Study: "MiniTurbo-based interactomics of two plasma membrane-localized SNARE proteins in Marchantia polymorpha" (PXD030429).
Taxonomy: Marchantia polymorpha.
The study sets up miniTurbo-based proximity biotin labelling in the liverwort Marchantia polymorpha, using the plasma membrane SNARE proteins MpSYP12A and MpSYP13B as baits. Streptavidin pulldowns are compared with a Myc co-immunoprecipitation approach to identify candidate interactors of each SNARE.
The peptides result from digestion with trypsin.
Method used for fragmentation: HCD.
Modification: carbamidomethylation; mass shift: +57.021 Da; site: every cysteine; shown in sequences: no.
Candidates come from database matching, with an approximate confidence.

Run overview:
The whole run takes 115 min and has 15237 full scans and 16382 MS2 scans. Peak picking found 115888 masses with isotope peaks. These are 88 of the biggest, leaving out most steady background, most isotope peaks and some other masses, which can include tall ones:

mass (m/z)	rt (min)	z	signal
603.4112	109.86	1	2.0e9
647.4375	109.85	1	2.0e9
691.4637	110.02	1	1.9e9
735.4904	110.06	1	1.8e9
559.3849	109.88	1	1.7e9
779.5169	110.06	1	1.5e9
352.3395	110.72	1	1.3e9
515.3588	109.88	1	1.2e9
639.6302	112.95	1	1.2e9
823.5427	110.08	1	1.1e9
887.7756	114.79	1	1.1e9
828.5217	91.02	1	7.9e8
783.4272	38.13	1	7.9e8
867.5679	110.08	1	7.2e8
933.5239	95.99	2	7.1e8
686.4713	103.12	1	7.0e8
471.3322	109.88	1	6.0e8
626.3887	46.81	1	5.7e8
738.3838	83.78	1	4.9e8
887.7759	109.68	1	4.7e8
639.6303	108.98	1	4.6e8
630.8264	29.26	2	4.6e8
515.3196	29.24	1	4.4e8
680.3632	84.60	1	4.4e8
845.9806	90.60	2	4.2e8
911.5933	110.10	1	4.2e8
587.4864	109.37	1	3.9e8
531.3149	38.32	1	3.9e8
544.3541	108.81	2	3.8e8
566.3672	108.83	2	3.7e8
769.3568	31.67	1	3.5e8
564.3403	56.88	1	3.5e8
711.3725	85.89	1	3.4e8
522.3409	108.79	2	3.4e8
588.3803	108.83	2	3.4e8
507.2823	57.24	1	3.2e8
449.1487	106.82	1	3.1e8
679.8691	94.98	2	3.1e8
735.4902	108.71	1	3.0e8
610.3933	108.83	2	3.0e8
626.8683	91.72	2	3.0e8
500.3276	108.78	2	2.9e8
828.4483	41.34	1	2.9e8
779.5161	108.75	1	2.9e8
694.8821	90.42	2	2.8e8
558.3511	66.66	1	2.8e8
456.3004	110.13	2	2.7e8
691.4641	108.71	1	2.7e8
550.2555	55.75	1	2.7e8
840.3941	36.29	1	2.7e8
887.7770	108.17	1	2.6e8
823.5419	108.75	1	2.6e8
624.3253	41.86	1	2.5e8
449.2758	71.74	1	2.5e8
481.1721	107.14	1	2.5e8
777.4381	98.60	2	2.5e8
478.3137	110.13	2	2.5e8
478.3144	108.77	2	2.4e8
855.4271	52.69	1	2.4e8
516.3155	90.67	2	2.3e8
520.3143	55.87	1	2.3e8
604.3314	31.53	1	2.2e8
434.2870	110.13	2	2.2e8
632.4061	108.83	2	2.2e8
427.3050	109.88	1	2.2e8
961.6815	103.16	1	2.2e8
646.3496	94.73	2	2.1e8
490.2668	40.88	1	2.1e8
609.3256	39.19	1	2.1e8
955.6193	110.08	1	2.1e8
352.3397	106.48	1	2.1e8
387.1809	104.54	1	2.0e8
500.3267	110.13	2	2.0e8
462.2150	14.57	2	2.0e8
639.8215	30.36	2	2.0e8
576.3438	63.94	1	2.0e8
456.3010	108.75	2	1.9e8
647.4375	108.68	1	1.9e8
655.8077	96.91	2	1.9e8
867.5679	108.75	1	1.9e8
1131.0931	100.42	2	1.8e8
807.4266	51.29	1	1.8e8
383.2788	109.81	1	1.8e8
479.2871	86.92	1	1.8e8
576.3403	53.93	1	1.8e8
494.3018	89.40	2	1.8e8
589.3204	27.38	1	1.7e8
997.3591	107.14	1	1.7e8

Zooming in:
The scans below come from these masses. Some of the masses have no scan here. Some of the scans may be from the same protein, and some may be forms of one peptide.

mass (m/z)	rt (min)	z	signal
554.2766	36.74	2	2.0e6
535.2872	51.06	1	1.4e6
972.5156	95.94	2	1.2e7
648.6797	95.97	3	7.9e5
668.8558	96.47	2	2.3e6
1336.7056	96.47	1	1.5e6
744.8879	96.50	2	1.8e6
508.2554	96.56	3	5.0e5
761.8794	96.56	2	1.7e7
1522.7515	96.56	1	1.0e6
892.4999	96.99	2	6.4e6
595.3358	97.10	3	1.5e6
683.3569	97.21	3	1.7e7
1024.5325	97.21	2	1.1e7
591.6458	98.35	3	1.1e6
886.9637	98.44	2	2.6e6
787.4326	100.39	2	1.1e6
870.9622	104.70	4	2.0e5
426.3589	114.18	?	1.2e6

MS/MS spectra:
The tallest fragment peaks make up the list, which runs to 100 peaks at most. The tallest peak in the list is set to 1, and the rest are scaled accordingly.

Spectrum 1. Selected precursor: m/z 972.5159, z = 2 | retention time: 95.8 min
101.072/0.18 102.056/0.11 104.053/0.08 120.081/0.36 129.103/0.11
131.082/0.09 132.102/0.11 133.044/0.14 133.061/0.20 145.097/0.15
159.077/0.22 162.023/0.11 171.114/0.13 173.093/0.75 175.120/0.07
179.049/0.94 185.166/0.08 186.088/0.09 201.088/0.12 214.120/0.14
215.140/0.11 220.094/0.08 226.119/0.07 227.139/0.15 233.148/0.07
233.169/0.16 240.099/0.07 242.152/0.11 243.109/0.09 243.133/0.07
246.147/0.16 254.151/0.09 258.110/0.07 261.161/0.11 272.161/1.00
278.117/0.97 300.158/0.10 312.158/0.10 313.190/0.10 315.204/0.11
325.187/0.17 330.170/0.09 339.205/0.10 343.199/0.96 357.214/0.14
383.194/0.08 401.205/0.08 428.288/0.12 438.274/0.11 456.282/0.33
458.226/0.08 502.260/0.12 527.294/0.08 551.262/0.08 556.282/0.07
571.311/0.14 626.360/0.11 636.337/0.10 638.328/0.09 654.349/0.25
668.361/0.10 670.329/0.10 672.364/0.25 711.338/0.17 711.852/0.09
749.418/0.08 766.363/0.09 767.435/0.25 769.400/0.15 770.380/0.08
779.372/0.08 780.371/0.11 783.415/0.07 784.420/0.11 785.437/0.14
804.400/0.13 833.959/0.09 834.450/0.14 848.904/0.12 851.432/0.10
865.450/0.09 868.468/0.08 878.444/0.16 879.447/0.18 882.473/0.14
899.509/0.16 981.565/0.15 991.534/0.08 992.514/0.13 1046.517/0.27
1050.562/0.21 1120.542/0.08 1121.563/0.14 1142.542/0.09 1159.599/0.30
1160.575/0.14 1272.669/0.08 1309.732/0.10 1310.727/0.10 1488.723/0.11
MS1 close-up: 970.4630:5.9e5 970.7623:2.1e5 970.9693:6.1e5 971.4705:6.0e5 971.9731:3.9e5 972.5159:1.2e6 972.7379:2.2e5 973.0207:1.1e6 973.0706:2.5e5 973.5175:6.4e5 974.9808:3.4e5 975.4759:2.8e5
Annotated peaks:
- 179.049: y1 +C
- 278.117: y2 +V
- 804.400: y7
- 1046.517: y9 +NQ
- 1159.599: y10 +L
- 1272.669: y11 +I
- 1488.723: y13 +DT
- 173.093: b2 +TA
- 272.161: b3 +V
- 343.199: b4 +A
- 456.282: b5 +I
- 571.311: b6 +D
- 672.364: b7 +T
- 785.437: b8 +I
- 784.420: b15++
- 833.959: b16++ +V
- 1142.542: y10-NH3
- 254.151: b3-H2O
- 325.187: b4-H2O
- 438.274: b5-H2O
- 654.349: b7-H2O
- 767.435: b8-H2O
- 626.360: b12-NH3++
- 145.097: a2
- 315.204: a4
- 428.288: a5
- 171.114: int. AV
- 186.088: int. GQ
- 214.120: int. NV
- 215.140: int. TI
- 242.152: int. AVA
- 243.109: int. NQ
- 300.158: int. AID
- 313.190: int. NVV
- 401.205: int. AIDT
- 101.072: Imm-Q
- 133.044: Imm-C(cam)
Candidates:
  TAVAIDTILNQKGQNVVC - 99%
Source protein: ATP synthase subunit alpha, chloroplastic (atpA, P06283)

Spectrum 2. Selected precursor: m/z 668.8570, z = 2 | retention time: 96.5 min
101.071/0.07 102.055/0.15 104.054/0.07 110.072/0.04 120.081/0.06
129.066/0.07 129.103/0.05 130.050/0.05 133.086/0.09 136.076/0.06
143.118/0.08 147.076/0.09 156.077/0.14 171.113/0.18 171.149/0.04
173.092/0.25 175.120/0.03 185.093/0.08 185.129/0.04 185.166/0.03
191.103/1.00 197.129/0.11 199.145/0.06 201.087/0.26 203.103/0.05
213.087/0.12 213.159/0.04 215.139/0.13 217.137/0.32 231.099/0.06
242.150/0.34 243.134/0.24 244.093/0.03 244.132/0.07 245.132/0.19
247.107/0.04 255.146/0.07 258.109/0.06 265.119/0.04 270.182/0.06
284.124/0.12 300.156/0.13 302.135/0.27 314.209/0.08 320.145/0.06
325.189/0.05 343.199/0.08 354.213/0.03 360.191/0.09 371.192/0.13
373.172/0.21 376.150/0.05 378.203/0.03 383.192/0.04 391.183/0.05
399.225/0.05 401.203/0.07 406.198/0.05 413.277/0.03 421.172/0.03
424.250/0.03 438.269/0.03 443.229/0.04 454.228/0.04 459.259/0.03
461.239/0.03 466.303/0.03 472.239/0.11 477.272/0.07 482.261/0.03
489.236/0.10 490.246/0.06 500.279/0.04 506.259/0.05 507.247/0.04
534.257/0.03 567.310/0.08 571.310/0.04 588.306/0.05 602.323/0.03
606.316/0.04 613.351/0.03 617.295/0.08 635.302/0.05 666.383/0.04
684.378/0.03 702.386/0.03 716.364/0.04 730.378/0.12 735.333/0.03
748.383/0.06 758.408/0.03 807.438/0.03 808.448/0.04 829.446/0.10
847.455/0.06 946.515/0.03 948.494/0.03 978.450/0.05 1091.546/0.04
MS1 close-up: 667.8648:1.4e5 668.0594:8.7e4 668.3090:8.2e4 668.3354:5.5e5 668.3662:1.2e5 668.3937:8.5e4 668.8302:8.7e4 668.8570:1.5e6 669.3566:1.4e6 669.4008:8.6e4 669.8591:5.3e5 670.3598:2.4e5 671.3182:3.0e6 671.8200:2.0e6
Annotated peaks:
- 191.103: y2 +TA
- 320.145: y3 +E
- 391.183: y4 +A
- 490.246: y5 +V
- 129.066: b2 +GA
- 242.150: b3 +L
- 371.192: b4 +E
- 534.257: b5 +Y
- 635.302: b6 +T
- 748.383: b7 +I
- 847.455: b8 +V
- 946.515: b9 +V
- 173.092: y2-H2O
- 302.135: y3-H2O
- 373.172: y4-H2O
- 472.239: y5-H2O
- 571.310: y6-H2O
- 948.494: y9-H2O
- 617.295: b6-H2O
- 730.378: b7-H2O
- 829.446: b8-H2O
- 101.071: a2
- 343.199: a4
- 506.259: a5
- 270.182: int. VVA
- 300.156: int. VAE
- 314.209: int. TIV
- 360.191: int. YTI-H2O
- 378.203: int. YTI
- 399.225: int. VVAE
- 401.203: int. VAET
- 406.198: int. LEY
- 413.277: int. TIVV
- 477.272: int. YTIV
- 507.247: int. LEYT
- 102.055: Imm-E
- 136.076: Imm-Y
Candidates:
  GALEYTIVVAETA - 99%
Source protein: ATP synthase subunit alpha, chloroplastic (atpA, P06283)

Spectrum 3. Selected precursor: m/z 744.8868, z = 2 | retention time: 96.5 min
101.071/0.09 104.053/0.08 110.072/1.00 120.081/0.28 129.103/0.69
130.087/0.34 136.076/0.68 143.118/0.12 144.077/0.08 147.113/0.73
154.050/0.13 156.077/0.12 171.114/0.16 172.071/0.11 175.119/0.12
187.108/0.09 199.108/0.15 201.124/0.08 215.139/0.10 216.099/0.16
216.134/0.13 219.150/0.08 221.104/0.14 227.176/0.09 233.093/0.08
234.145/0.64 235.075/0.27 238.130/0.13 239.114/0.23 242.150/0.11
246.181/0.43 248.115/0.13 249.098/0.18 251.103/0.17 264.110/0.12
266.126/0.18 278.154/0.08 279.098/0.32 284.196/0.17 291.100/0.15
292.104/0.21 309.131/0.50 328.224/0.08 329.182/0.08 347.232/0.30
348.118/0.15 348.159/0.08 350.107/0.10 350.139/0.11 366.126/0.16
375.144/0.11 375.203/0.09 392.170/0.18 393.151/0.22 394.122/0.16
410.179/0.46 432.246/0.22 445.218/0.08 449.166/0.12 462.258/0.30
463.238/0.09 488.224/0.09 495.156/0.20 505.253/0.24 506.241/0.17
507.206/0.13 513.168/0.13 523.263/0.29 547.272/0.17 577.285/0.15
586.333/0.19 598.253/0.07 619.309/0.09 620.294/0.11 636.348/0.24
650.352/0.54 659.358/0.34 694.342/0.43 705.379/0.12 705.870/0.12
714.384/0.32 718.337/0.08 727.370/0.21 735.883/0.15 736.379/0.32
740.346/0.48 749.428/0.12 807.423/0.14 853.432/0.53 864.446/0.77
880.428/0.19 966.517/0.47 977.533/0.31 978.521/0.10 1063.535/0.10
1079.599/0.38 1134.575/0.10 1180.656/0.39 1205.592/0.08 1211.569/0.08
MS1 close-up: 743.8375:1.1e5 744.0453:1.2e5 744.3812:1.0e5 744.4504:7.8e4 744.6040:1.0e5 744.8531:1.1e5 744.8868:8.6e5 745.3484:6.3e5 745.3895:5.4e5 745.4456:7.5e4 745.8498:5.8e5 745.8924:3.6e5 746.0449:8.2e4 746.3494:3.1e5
Annotated peaks:
- 147.113: y1 +K
- 234.145: y2 +S
- 347.232: y3 +L
- 462.258: y4 +D
- 577.285: y5 +D
- 740.346: y6 +Y
- 853.432: y7 +I
- 966.517: y8 +I
- 1079.599: y9 +L
- 1180.656: y10 +T
- 659.358: y11++ +H
- 172.071: b1 +[Carbamyl]-Q
- 309.131: b2 +H
- 410.179: b3 +T
- 523.263: b4 +L
- 636.348: b5 +I
- 749.428: b6 +I
- 129.103: y1-H2O
- 130.087: y1-NH3
- 216.134: y2-H2O
- 650.352: y11-H2O++
- 292.104: b2-NH3
- 392.170: b3-H2O
- 393.151: b3-NH3
- 505.253: b4-H2O
- 506.241: b4-NH3
- 144.077: a1
- 735.883: prec-H2O++
- 736.379: prec-NH3++
- 201.124: int. LS
- 215.139: int. TL
- 221.104: int. HT-H2O
- 227.176: int. LI
- 239.114: int. HT
- 251.103: int. YD-CO
- 279.098: int. YD
- 328.224: int. TLI
- 507.206: int. IYDD
- 101.071: Imm-Q
- 110.072: Imm-H
- 136.076: Imm-Y
Candidates:
  [Carbamyl]-QHTLIIYDDLSK - 85%
Source protein: ATP synthase subunit alpha, chloroplastic (atpA, P06283)

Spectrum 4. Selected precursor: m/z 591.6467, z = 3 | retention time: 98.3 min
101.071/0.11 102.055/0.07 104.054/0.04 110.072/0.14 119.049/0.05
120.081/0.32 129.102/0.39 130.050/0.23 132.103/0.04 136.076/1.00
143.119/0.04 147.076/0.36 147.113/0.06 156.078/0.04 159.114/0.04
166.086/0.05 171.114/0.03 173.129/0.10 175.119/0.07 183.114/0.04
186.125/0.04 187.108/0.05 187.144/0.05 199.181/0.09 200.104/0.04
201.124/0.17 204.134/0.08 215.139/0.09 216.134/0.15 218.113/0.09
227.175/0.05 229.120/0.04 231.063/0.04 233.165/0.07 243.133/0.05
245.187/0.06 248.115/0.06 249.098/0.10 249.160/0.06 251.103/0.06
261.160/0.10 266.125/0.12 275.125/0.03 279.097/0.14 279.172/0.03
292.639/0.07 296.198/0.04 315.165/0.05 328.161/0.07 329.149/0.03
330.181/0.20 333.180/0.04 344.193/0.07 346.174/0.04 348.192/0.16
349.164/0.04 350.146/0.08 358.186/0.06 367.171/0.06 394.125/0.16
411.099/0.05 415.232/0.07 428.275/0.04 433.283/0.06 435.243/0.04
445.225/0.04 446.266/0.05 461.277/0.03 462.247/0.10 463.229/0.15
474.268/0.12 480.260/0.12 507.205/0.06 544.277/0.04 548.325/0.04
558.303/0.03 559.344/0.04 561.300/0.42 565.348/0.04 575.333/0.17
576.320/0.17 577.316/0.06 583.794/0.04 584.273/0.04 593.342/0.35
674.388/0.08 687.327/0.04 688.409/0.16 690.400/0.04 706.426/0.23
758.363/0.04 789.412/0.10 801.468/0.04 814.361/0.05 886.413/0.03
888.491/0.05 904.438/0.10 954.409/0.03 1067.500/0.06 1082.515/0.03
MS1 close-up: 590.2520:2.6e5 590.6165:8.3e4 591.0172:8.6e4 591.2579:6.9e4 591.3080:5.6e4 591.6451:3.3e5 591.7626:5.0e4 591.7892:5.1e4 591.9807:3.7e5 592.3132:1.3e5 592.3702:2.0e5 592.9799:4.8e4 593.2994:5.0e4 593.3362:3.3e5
Annotated peaks:
- 147.076: y1 +Q
- 218.113: y2 +A
- 346.174: y3 +Q
- 474.268: y4 +K
- 561.300: y5 +S
- 674.388: y6 +L
- 789.412: y7 +D
- 904.438: y8 +D
- 1067.500: y9 +Y
- 266.125: b2 +QH
- 367.171: b3 +T
- 480.260: b4 +L
- 593.342: b5 +I
- 706.426: b6 +I
- 130.050: y1-NH3
- 200.104: y2-H2O
- 328.161: y3-H2O
- 329.149: y3-NH3
- 544.277: y5-NH3
- 248.115: b2-H2O
- 249.098: b2-NH3
- 349.164: b3-H2O
- 350.146: b3-NH3
- 462.247: b4-H2O
- 463.229: b4-NH3
- 575.333: b5-H2O
- 576.320: b5-NH3
- 688.409: b6-H2O
- 1082.515: b9-NH3
- 101.071: a1
- 565.348: a5
- 173.129: int. LS-CO
- 183.114: int. LS-H2O
- 187.144: int. TL-CO
- 199.181: int. LI-CO
- 201.124: int. LS
- 215.139: int. TL
- 216.134: int. SK
- 227.175: int. LI
- 229.120: int. DL
- 231.063: int. DD
- 251.103: int. YD-CO
- 279.097: int. YD
- 344.193: int. SKQ
- 394.125: int. YDD
- 415.232: int. SKQA
- 110.072: Imm-H
- 136.076: Imm-Y
Candidates:
  QHTLIIYDDLSKQAQ - 99%
Source protein: ATP synthase subunit alpha, chloroplastic (atpA, P06283)

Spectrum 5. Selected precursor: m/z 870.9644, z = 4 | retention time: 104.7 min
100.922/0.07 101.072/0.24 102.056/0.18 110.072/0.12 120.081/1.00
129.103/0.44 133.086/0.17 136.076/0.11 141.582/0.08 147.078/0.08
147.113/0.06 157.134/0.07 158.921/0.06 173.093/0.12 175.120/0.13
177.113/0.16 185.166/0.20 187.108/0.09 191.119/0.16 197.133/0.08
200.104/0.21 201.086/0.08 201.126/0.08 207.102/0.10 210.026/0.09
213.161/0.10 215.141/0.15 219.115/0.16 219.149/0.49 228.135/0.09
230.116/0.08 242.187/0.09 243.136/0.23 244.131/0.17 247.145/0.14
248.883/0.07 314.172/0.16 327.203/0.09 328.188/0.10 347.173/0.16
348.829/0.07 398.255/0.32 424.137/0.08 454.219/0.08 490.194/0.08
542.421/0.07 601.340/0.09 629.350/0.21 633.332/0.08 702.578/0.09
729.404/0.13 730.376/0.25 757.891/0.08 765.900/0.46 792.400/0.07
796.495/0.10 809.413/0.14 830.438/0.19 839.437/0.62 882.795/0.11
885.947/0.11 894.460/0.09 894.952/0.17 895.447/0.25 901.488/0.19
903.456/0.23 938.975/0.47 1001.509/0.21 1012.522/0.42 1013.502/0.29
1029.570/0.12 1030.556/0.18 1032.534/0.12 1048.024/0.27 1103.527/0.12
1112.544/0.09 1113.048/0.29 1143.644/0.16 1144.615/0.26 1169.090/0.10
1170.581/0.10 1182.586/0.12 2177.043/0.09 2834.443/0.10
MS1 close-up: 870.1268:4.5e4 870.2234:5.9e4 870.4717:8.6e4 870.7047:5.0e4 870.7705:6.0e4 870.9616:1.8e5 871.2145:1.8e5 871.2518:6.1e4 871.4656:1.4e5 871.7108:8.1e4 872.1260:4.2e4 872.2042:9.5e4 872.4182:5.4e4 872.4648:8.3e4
Annotated peaks:
- 175.120: y1 +R
- 601.340: y5
- 729.404: y6 +Q
- 830.438: y7 +T
- 901.488: y8 +A
- 1029.570: y9 +K
- 1144.615: y10 +D
- 629.350: y11++ +L
- 730.376: y13++ +SD
- 765.900: y14++ +A
- 839.437: y15++ +F
- 903.456: y16++ +Q
- 938.975: y17++ +A
- 1012.522: y18++ +F
- 1048.024: y19++ +A
- 1112.544: y20++ +E
- 1169.090: y21++ +L
- 895.447: y24+++ +FAE
- 242.187: b2 +LK
- 796.495: b7
- 1143.644: b10 +FAE
- 894.460: y16-H2O++
- 894.952: y16-NH3++
- 1103.527: y20-H2O++
- 173.093: int. AT
- 191.119: int. FA-CO
- 200.104: int. AQ
- 201.086: int. AE
- 215.141: int. LE-CO
- 219.115: int. FA
- 230.116: int. TQ
- 243.136: int. LE
- 244.131: int. DK
- 314.172: int. ELA
- 347.173: int. AQF
- 101.072: Imm-Q
- 102.056: Imm-E
- 120.081: Imm-F
- 1113.048: y20++ isotope
Candidates:
  LKLELAQFAELEAFAQFASDLDKATQNQLAR at M+1 - 99%
Source protein: ATP synthase subunit alpha, chloroplastic (atpA, P06283)

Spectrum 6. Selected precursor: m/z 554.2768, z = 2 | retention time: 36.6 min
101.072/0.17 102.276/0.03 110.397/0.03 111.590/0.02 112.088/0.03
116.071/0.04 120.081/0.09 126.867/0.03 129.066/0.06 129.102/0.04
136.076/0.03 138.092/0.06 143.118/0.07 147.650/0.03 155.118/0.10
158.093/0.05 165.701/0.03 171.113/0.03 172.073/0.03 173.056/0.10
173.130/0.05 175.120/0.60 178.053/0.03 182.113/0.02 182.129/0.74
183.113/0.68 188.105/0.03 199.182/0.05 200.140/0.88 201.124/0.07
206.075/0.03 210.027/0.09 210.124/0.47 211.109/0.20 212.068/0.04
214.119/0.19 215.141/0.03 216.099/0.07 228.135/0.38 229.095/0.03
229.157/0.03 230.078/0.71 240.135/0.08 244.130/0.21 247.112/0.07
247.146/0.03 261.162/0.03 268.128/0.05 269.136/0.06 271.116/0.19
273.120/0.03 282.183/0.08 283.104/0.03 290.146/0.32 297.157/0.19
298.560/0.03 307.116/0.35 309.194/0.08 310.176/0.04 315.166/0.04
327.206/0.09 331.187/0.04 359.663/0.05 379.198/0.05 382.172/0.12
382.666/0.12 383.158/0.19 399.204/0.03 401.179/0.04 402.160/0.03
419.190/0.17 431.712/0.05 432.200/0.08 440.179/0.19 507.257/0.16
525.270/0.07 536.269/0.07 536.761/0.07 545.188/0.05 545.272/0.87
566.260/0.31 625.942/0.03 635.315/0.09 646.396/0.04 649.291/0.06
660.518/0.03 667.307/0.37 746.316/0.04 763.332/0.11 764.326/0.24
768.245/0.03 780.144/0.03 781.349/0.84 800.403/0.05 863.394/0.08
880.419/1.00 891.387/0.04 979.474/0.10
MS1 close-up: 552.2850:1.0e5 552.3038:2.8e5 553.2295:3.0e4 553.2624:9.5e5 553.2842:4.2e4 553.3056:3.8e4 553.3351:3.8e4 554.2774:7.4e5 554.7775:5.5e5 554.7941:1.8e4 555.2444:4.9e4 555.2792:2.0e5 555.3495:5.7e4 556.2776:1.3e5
Annotated peaks:
- 175.120: y1 +R
- 290.146: y2 +D
- 419.190: y3 +E
- 566.260: y4 +F
- 667.307: y5 +T
- 781.349: y6 +N
- 880.419: y7 +V
- 228.135: b2 +QV
- 327.206: b3 +V
- 158.093: y1-NH3
- 273.120: y2-NH3
- 401.179: y3-H2O
- 402.160: y3-NH3
- 649.291: y5-H2O
- 764.326: y6-NH3
- 382.172: y6-H2O++
- 382.666: y6-NH3++
- 863.394: y7-NH3
- 431.712: y7-H2O++
- 432.200: y7-NH3++
- 210.124: b2-H2O
- 211.109: b2-NH3
- 309.194: b3-H2O
- 310.176: b3-NH3
- 525.270: b5-NH3
- 800.403: b7-H2O
- 101.072: a1
- 200.140: a2
- 545.272: prec-H2O++
- 188.105: int. NT-CO
- 214.119: int. VN
- 216.099: int. NT
- 297.157: int. VNT-H2O
- 315.166: int. VNT
- 112.088: Imm-R-NH3
- 120.081: Imm-F
Candidates:
  QVVNTFEDR - 99%
Source protein: ATP synthase subunit alpha, chloroplastic (atpA, P06283)

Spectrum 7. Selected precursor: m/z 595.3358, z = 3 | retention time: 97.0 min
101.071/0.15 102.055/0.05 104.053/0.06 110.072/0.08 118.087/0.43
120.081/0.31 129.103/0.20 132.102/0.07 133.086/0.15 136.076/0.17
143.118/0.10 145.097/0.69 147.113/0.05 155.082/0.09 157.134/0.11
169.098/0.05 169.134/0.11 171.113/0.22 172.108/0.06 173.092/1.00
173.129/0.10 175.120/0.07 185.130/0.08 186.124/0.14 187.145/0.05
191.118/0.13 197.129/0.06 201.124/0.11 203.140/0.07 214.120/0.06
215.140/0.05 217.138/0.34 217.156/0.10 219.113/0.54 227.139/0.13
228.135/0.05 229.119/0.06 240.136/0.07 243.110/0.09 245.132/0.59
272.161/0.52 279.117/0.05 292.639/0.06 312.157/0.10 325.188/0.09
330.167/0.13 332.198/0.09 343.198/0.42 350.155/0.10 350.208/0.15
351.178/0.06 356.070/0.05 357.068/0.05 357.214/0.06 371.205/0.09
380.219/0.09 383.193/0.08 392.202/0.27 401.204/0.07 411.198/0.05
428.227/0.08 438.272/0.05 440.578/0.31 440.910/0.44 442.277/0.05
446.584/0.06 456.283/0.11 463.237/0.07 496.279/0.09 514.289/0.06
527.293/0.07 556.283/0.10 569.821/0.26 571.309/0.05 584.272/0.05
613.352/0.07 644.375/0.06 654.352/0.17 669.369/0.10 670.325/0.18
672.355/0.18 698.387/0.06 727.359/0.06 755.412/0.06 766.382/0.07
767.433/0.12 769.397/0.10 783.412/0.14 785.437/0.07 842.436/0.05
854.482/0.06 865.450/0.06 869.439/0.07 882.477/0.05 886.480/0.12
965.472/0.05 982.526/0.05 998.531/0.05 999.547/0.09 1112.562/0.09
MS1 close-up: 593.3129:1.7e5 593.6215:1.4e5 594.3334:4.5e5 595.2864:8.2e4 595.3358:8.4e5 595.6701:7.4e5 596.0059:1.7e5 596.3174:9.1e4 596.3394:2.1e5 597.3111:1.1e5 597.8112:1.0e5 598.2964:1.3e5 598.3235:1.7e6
Against scan 1, the neutral mass is about 160.03 Da lighter. Recurring here: that scan's b2, b3, b4, b5, b6, b7 and b8. Moved by the same mass: scan 1's y2 to 118.087 (y1 here), y7 to 644.375 (y6 here), y9 to 886.480 (y8 here), y10 to 999.547 (y9 here).
Annotated peaks:
- 118.087: y1 +V
- 217.156: y2 +V
- 644.375: y6
- 886.480: y8 +NQ
- 999.547: y9 +L
- 173.092: b2 +TA
- 272.161: b3 +V
- 343.198: b4 +A
- 456.283: b5 +I
- 571.309: b6 +D
- 672.355: b7 +T
- 785.437: b8 +I
- 755.412: y7-NH3
- 869.439: y8-NH3
- 982.526: y9-NH3
- 155.082: b2-H2O
- 325.188: b4-H2O
- 438.272: b5-H2O
- 654.352: b7-H2O
- 767.433: b8-H2O
- 145.097: a2
- 312.157: int. IDT-H2O
- 330.167: int. IDT
- 371.205: int. NQK
- 401.204: int. AIDT
- 428.227: int. NQKG
- 101.071: Imm-Q
Candidates:
  TAVAIDTILNQKGQNVV - 99%
Source protein: ATP synthase subunit alpha, chloroplastic (atpA, P06283)

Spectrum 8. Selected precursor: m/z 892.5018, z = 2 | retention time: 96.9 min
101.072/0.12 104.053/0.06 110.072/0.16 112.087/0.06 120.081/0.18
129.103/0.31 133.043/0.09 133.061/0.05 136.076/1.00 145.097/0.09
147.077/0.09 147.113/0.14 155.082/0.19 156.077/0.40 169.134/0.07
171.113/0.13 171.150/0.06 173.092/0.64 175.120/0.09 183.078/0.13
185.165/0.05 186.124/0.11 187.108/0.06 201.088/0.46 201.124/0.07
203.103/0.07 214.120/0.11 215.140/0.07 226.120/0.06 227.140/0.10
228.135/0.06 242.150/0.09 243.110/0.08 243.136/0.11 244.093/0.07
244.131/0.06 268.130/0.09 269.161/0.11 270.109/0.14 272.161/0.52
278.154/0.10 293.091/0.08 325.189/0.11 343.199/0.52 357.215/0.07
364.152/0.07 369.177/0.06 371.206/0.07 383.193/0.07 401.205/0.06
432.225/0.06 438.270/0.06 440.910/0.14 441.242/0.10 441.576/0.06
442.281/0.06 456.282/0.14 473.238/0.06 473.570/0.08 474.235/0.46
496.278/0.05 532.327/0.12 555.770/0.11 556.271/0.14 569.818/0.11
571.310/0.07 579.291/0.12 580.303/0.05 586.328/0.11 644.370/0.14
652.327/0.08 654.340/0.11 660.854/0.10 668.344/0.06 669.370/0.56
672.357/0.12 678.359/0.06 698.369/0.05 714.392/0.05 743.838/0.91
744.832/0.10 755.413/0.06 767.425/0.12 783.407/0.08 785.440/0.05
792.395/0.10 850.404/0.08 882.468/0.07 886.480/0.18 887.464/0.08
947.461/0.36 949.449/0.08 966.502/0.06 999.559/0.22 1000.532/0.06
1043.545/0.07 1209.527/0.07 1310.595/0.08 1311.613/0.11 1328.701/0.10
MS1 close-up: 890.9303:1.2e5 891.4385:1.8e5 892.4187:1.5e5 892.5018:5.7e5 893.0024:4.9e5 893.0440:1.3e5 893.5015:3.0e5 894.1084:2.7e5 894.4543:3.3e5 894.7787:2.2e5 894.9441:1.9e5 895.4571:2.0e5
Same neutral mass as scan 7, at another charge and at about the same time. The peaks in common include that scan's b4, b5, b6, b7, b8, y6, y8 and y9.
Annotated peaks:
- 644.370: y6
- 886.480: y8 +NQ
- 999.559: y9 +L
- 173.092: b2 +TA
- 272.161: b3 +V
- 343.199: b4 +A
- 456.282: b5 +I
- 571.310: b6 +D
- 672.357: b7 +T
- 785.440: b8 +I
- 755.413: y7-NH3
- 155.082: b2-H2O
- 325.189: b4-H2O
- 438.270: b5-H2O
- 654.340: b7-H2O
- 767.425: b8-H2O
- 145.097: a2
- 242.150: int. AVA
- 371.206: int. NQK
- 401.205: int. AIDT
- 101.072: Imm-Q
Candidates:
  TAVAIDTILNQKGQNVV - 99%
Source protein: ATP synthase subunit alpha, chloroplastic (atpA, P06283)

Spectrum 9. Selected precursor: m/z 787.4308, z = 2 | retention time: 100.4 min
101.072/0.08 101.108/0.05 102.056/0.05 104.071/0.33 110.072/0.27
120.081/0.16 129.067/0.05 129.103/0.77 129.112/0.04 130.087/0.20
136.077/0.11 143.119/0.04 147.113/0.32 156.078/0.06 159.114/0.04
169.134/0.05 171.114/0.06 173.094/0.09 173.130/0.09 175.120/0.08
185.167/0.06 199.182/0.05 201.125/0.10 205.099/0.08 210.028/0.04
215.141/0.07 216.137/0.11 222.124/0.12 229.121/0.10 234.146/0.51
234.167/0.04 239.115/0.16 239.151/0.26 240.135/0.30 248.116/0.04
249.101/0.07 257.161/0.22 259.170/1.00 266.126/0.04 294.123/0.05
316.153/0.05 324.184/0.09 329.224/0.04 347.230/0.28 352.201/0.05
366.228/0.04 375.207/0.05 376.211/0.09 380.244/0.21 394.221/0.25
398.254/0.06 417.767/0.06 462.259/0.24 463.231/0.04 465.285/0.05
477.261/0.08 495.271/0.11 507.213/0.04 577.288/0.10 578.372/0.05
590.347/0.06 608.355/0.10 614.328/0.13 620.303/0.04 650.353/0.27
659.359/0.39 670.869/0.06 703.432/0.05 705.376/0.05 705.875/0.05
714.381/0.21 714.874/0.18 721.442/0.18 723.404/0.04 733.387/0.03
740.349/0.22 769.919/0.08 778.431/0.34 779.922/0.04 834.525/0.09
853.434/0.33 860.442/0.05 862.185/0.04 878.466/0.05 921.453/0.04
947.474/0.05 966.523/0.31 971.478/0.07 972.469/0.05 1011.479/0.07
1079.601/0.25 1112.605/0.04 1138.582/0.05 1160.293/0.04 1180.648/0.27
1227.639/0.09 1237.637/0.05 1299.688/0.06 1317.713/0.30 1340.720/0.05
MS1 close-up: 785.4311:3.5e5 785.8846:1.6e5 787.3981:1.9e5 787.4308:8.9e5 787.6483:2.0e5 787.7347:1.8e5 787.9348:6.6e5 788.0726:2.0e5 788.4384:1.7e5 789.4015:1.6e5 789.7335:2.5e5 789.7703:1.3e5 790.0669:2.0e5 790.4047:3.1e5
Relative to scan 3, the neutral mass is about 85.09 Da heavier. Shared peaks include that scan's y4, y5, y6, y7, y8, y9, y10 and y11++. Shifted by that mass: scan 3's b1 to 257.161 (b2 here), b2 to 394.221 (b3 here), b3 to 495.271 (b4 here), b4 to 608.355 (b5 here), b5 to 721.442 (b6 here).
Annotated peaks:
- 147.113: y1 +K
- 234.146: y2 +S
- 347.230: y3 +L
- 462.259: y4 +D
- 577.288: y5 +D
- 740.349: y6 +Y
- 853.434: y7 +I
- 966.523: y8 +I
- 1079.601: y9 +L
- 1180.648: y10 +T
- 1317.713: y11 +H
- 659.359: y11++
- 257.161: b2 +KQ
- 394.221: b3 +H
- 495.271: b4 +T
- 608.355: b5 +L
- 721.442: b6 +I
- 834.525: b7 +I
- 417.767: b7++
- 1112.605: b9 +YD
- 1227.639: b10 +D
- 614.328: b10++
- 1340.720: b11 +L
- 670.869: b11++
- 714.381: b12++ +S
- 129.103: y1-H2O
- 130.087: y1-NH3
- 216.137: y2-H2O
- 329.224: y3-H2O
- 1299.688: y11-H2O
- 650.353: y11-H2O++
- 714.874: y12-NH3++
- 239.151: b2-H2O
- 240.135: b2-NH3
- 376.211: b3-H2O
- 477.261: b4-H2O
- 590.347: b5-H2O
- 703.432: b6-H2O
- 705.376: b12-H2O++
- 705.875: b12-NH3++
- 101.108: a1
- 366.228: a3
- 778.431: prec-H2O++
- 173.130: int. LS-CO
- 201.125: int. LS
- 215.141: int. TL
- 229.121: int. DL
- 239.115: int. HT
- 266.126: int. QH
- 316.153: int. DLS
- 352.201: int. HTL
- 465.285: int. HTLI
- 507.213: int. IYDD
- 101.072: Imm-Q
- 110.072: Imm-H
- 136.077: Imm-Y
Candidates:
  KQHTLIIYDDLSK - 99%
Source protein: ATP synthase subunit alpha, chloroplastic (atpA, P06283)

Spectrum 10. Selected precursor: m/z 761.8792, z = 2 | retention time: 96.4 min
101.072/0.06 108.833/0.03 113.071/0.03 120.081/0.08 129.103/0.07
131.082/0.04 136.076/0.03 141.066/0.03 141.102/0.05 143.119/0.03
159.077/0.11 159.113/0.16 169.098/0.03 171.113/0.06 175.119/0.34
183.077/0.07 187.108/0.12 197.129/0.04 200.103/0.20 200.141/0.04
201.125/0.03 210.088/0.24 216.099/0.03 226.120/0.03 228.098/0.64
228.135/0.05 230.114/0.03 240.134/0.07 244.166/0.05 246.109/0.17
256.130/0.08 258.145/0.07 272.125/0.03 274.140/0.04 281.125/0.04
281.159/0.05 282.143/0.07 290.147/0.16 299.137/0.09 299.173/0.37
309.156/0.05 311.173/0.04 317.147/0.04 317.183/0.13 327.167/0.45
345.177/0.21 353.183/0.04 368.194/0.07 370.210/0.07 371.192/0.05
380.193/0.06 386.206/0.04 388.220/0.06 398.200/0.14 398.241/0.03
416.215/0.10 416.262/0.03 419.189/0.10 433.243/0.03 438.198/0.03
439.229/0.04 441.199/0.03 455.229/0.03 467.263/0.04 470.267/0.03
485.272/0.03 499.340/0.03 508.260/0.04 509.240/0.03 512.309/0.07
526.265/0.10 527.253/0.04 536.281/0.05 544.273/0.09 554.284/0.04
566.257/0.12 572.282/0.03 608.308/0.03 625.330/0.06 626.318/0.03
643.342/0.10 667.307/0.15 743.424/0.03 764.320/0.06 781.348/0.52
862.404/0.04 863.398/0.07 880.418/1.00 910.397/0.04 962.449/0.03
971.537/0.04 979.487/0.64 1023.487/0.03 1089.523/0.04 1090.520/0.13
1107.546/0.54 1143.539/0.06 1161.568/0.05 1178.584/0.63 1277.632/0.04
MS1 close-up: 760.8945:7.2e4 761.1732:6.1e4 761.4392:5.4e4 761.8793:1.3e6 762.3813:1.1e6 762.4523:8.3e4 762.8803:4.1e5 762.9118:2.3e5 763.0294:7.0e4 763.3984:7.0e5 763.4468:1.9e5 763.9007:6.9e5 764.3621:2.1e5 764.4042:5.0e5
Relative to scan 6, the neutral mass is about 415.20 Da heavier. The peaks in common include scan 6's y1, y2, y3, y4, y5, y6 and y7. Shifted by that mass: that scan's b2 to 643.342 (b7 here).
Annotated peaks:
- 175.119: y1 +R
- 290.147: y2 +D
- 419.189: y3 +E
- 566.257: y4 +F
- 667.307: y5 +T
- 781.348: y6 +N
- 880.418: y7 +V
- 979.487: y8 +V
- 1107.546: y9 +Q
- 1178.584: y10 +A
- 159.077: b2 +AS
- 246.109: b3 +S
- 345.177: b4 +V
- 416.215: b5 +A
- 544.273: b6 +Q
- 643.342: b7 +V
- 764.320: y6-NH3
- 862.404: y7-H2O
- 863.398: y7-NH3
- 1090.520: y9-NH3
- 141.066: b2-H2O
- 228.098: b3-H2O
- 327.167: b4-H2O
- 398.200: b5-H2O
- 526.265: b6-H2O
- 625.330: b7-H2O
- 626.318: b7-NH3
- 131.082: a2
- 317.183: a4
- 388.220: a5
- 143.119: int. VA-CO
- 159.113: int. SV-CO
- 169.098: int. SV-H2O
- 171.113: int. VA
- 187.108: int. SV
- 200.103: int. AQ
- 200.141: int. QV-CO
- 216.099: int. NT
- 228.135: int. QV
- 240.134: int. SVA-H2O
- 256.130: int. SSV-H2O
- 258.145: int. SVA
- 274.140: int. SSV
- 299.173: int. VAQ
- 386.206: int. SVAQ
- 398.241: int. VAQV
- 101.072: Imm-Q
- 120.081: Imm-F
Candidates:
  ASSVAQVVNTFEDR - 99%
Source protein: ATP synthase subunit alpha, chloroplastic (atpA, P06283)

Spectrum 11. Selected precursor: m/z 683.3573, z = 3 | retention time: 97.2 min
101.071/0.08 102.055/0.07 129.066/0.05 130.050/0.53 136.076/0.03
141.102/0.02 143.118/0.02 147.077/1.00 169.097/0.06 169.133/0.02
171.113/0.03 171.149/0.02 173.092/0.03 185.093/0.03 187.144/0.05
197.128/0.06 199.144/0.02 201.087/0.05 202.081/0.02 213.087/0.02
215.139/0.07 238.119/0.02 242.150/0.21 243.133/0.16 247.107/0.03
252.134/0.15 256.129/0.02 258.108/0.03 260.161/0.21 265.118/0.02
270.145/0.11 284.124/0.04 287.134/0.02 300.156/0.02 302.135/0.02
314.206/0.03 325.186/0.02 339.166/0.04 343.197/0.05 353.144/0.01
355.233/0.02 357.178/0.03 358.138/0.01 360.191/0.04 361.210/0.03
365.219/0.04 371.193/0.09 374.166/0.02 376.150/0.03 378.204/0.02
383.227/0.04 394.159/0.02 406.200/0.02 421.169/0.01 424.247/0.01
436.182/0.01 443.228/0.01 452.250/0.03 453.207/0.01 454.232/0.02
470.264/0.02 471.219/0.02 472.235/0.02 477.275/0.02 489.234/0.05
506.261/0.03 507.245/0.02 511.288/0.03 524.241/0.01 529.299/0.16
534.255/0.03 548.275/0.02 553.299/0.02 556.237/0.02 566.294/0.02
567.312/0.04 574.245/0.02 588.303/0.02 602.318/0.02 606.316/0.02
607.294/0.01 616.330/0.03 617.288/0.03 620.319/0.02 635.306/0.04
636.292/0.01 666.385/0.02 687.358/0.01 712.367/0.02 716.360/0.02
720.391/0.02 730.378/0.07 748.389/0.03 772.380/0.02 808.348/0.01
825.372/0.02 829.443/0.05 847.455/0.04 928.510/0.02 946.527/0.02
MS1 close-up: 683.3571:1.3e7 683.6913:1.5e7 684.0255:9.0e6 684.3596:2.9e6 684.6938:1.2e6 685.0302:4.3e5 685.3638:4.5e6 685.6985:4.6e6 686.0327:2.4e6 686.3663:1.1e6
Compared with scan 2, the neutral mass is about 711.35 Da heavier. The peaks in common include scan 2's b2, b3, b4, b5, b6, b7, b8 and b9.
Annotated peaks:
- 147.077: y1 +Q
- 260.161: y2 +L
- 361.210: y3 +T
- 529.299: y5 +PA
- 616.330: y6 +S
- 730.378: y7 +N
- 129.066: b2 +GA
- 242.150: b3 +L
- 371.193: b4 +E
- 534.255: b5 +Y
- 635.306: b6 +T
- 748.389: b7 +I
- 847.455: b8 +V
- 946.527: b9 +V
- 130.050: y1-NH3
- 243.133: y2-NH3
- 343.197: y3-H2O
- 511.288: y5-H2O
- 712.367: y7-H2O
- 617.288: b6-H2O
- 829.443: b8-H2O
- 928.510: b9-H2O
- 101.071: a2
- 506.261: a5
- 720.391: a7
- 141.102: int. PA-CO
- 143.118: int. VA-CO
- 169.097: int. PA
- 171.113: int. VA
- 171.149: int. VV-CO
- 173.092: int. TA
- 185.093: int. SP
- 187.144: int. TI-CO
- 197.128: int. TI-H2O
- 199.144: int. VV
- 201.087: int. AE
- 202.081: int. NS
- 215.139: int. TI
- 238.119: int. SPA-H2O
- 247.107: int. YT-H2O
- 252.134: int. PAT-H2O
- 256.129: int. SPA
- 265.118: int. YT
- 270.145: int. PAT
- 284.124: int. AET-H2O
- 287.134: int. TAN
- 300.156: int. VAE
- 302.135: int. AET
- 314.206: int. TIV
- 357.178: int. SPAT
- 360.191: int. YTI-H2O
- 374.166: int. TANS
- 376.150: int. EYT-H2O
- 378.204: int. YTI
- 383.227: int. PATL
- 394.159: int. EYT
- 406.200: int. LEY
- 507.245: int. LEYT
- 102.055: Imm-E
- 136.076: Imm-Y
Candidates:
  GALEYTIVVAETANSPATLQ - 99%
Source protein: ATP synthase subunit alpha, chloroplastic (atpA, P06283)

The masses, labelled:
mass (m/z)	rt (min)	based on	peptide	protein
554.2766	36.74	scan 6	QVVNTFEDR	atpA
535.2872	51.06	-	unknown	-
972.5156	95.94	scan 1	TAVAIDTILNQKGQNVVC	atpA
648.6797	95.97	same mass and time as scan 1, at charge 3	TAVAIDTILNQKGQNVVC	atpA
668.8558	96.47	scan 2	GALEYTIVVAETA	atpA
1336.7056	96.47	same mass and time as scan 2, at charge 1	GALEYTIVVAETA	atpA
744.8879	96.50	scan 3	[Carbamyl]-QHTLIIYDDLSK	atpA
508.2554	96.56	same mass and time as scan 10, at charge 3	ASSVAQVVNTFEDR	atpA
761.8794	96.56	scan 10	ASSVAQVVNTFEDR	atpA
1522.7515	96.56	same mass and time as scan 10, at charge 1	ASSVAQVVNTFEDR	atpA
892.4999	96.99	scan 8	TAVAIDTILNQKGQNVV	atpA
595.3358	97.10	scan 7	TAVAIDTILNQKGQNVV	atpA
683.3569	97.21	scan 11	GALEYTIVVAETANSPATLQ	atpA
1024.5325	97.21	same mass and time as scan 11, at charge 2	GALEYTIVVAETANSPATLQ	atpA
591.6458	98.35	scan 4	QHTLIIYDDLSKQAQ	atpA
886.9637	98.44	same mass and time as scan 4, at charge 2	QHTLIIYDDLSKQAQ	atpA
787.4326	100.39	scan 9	KQHTLIIYDDLSK	atpA
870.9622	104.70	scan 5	LKLELAQFAELEAFAQFASDLDKATQNQLAR at M+1	atpA
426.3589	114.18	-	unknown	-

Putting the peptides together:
- Scans 1, 2, 3, 4, 5, 6, 7, 8, 9, 10 and 11: 10 peptides of ATP synthase subunit alpha, chloroplastic (atpA, P06283). These scans cover residues 177-194, 203-236, 254-269 and 383-413 of its 507 residues.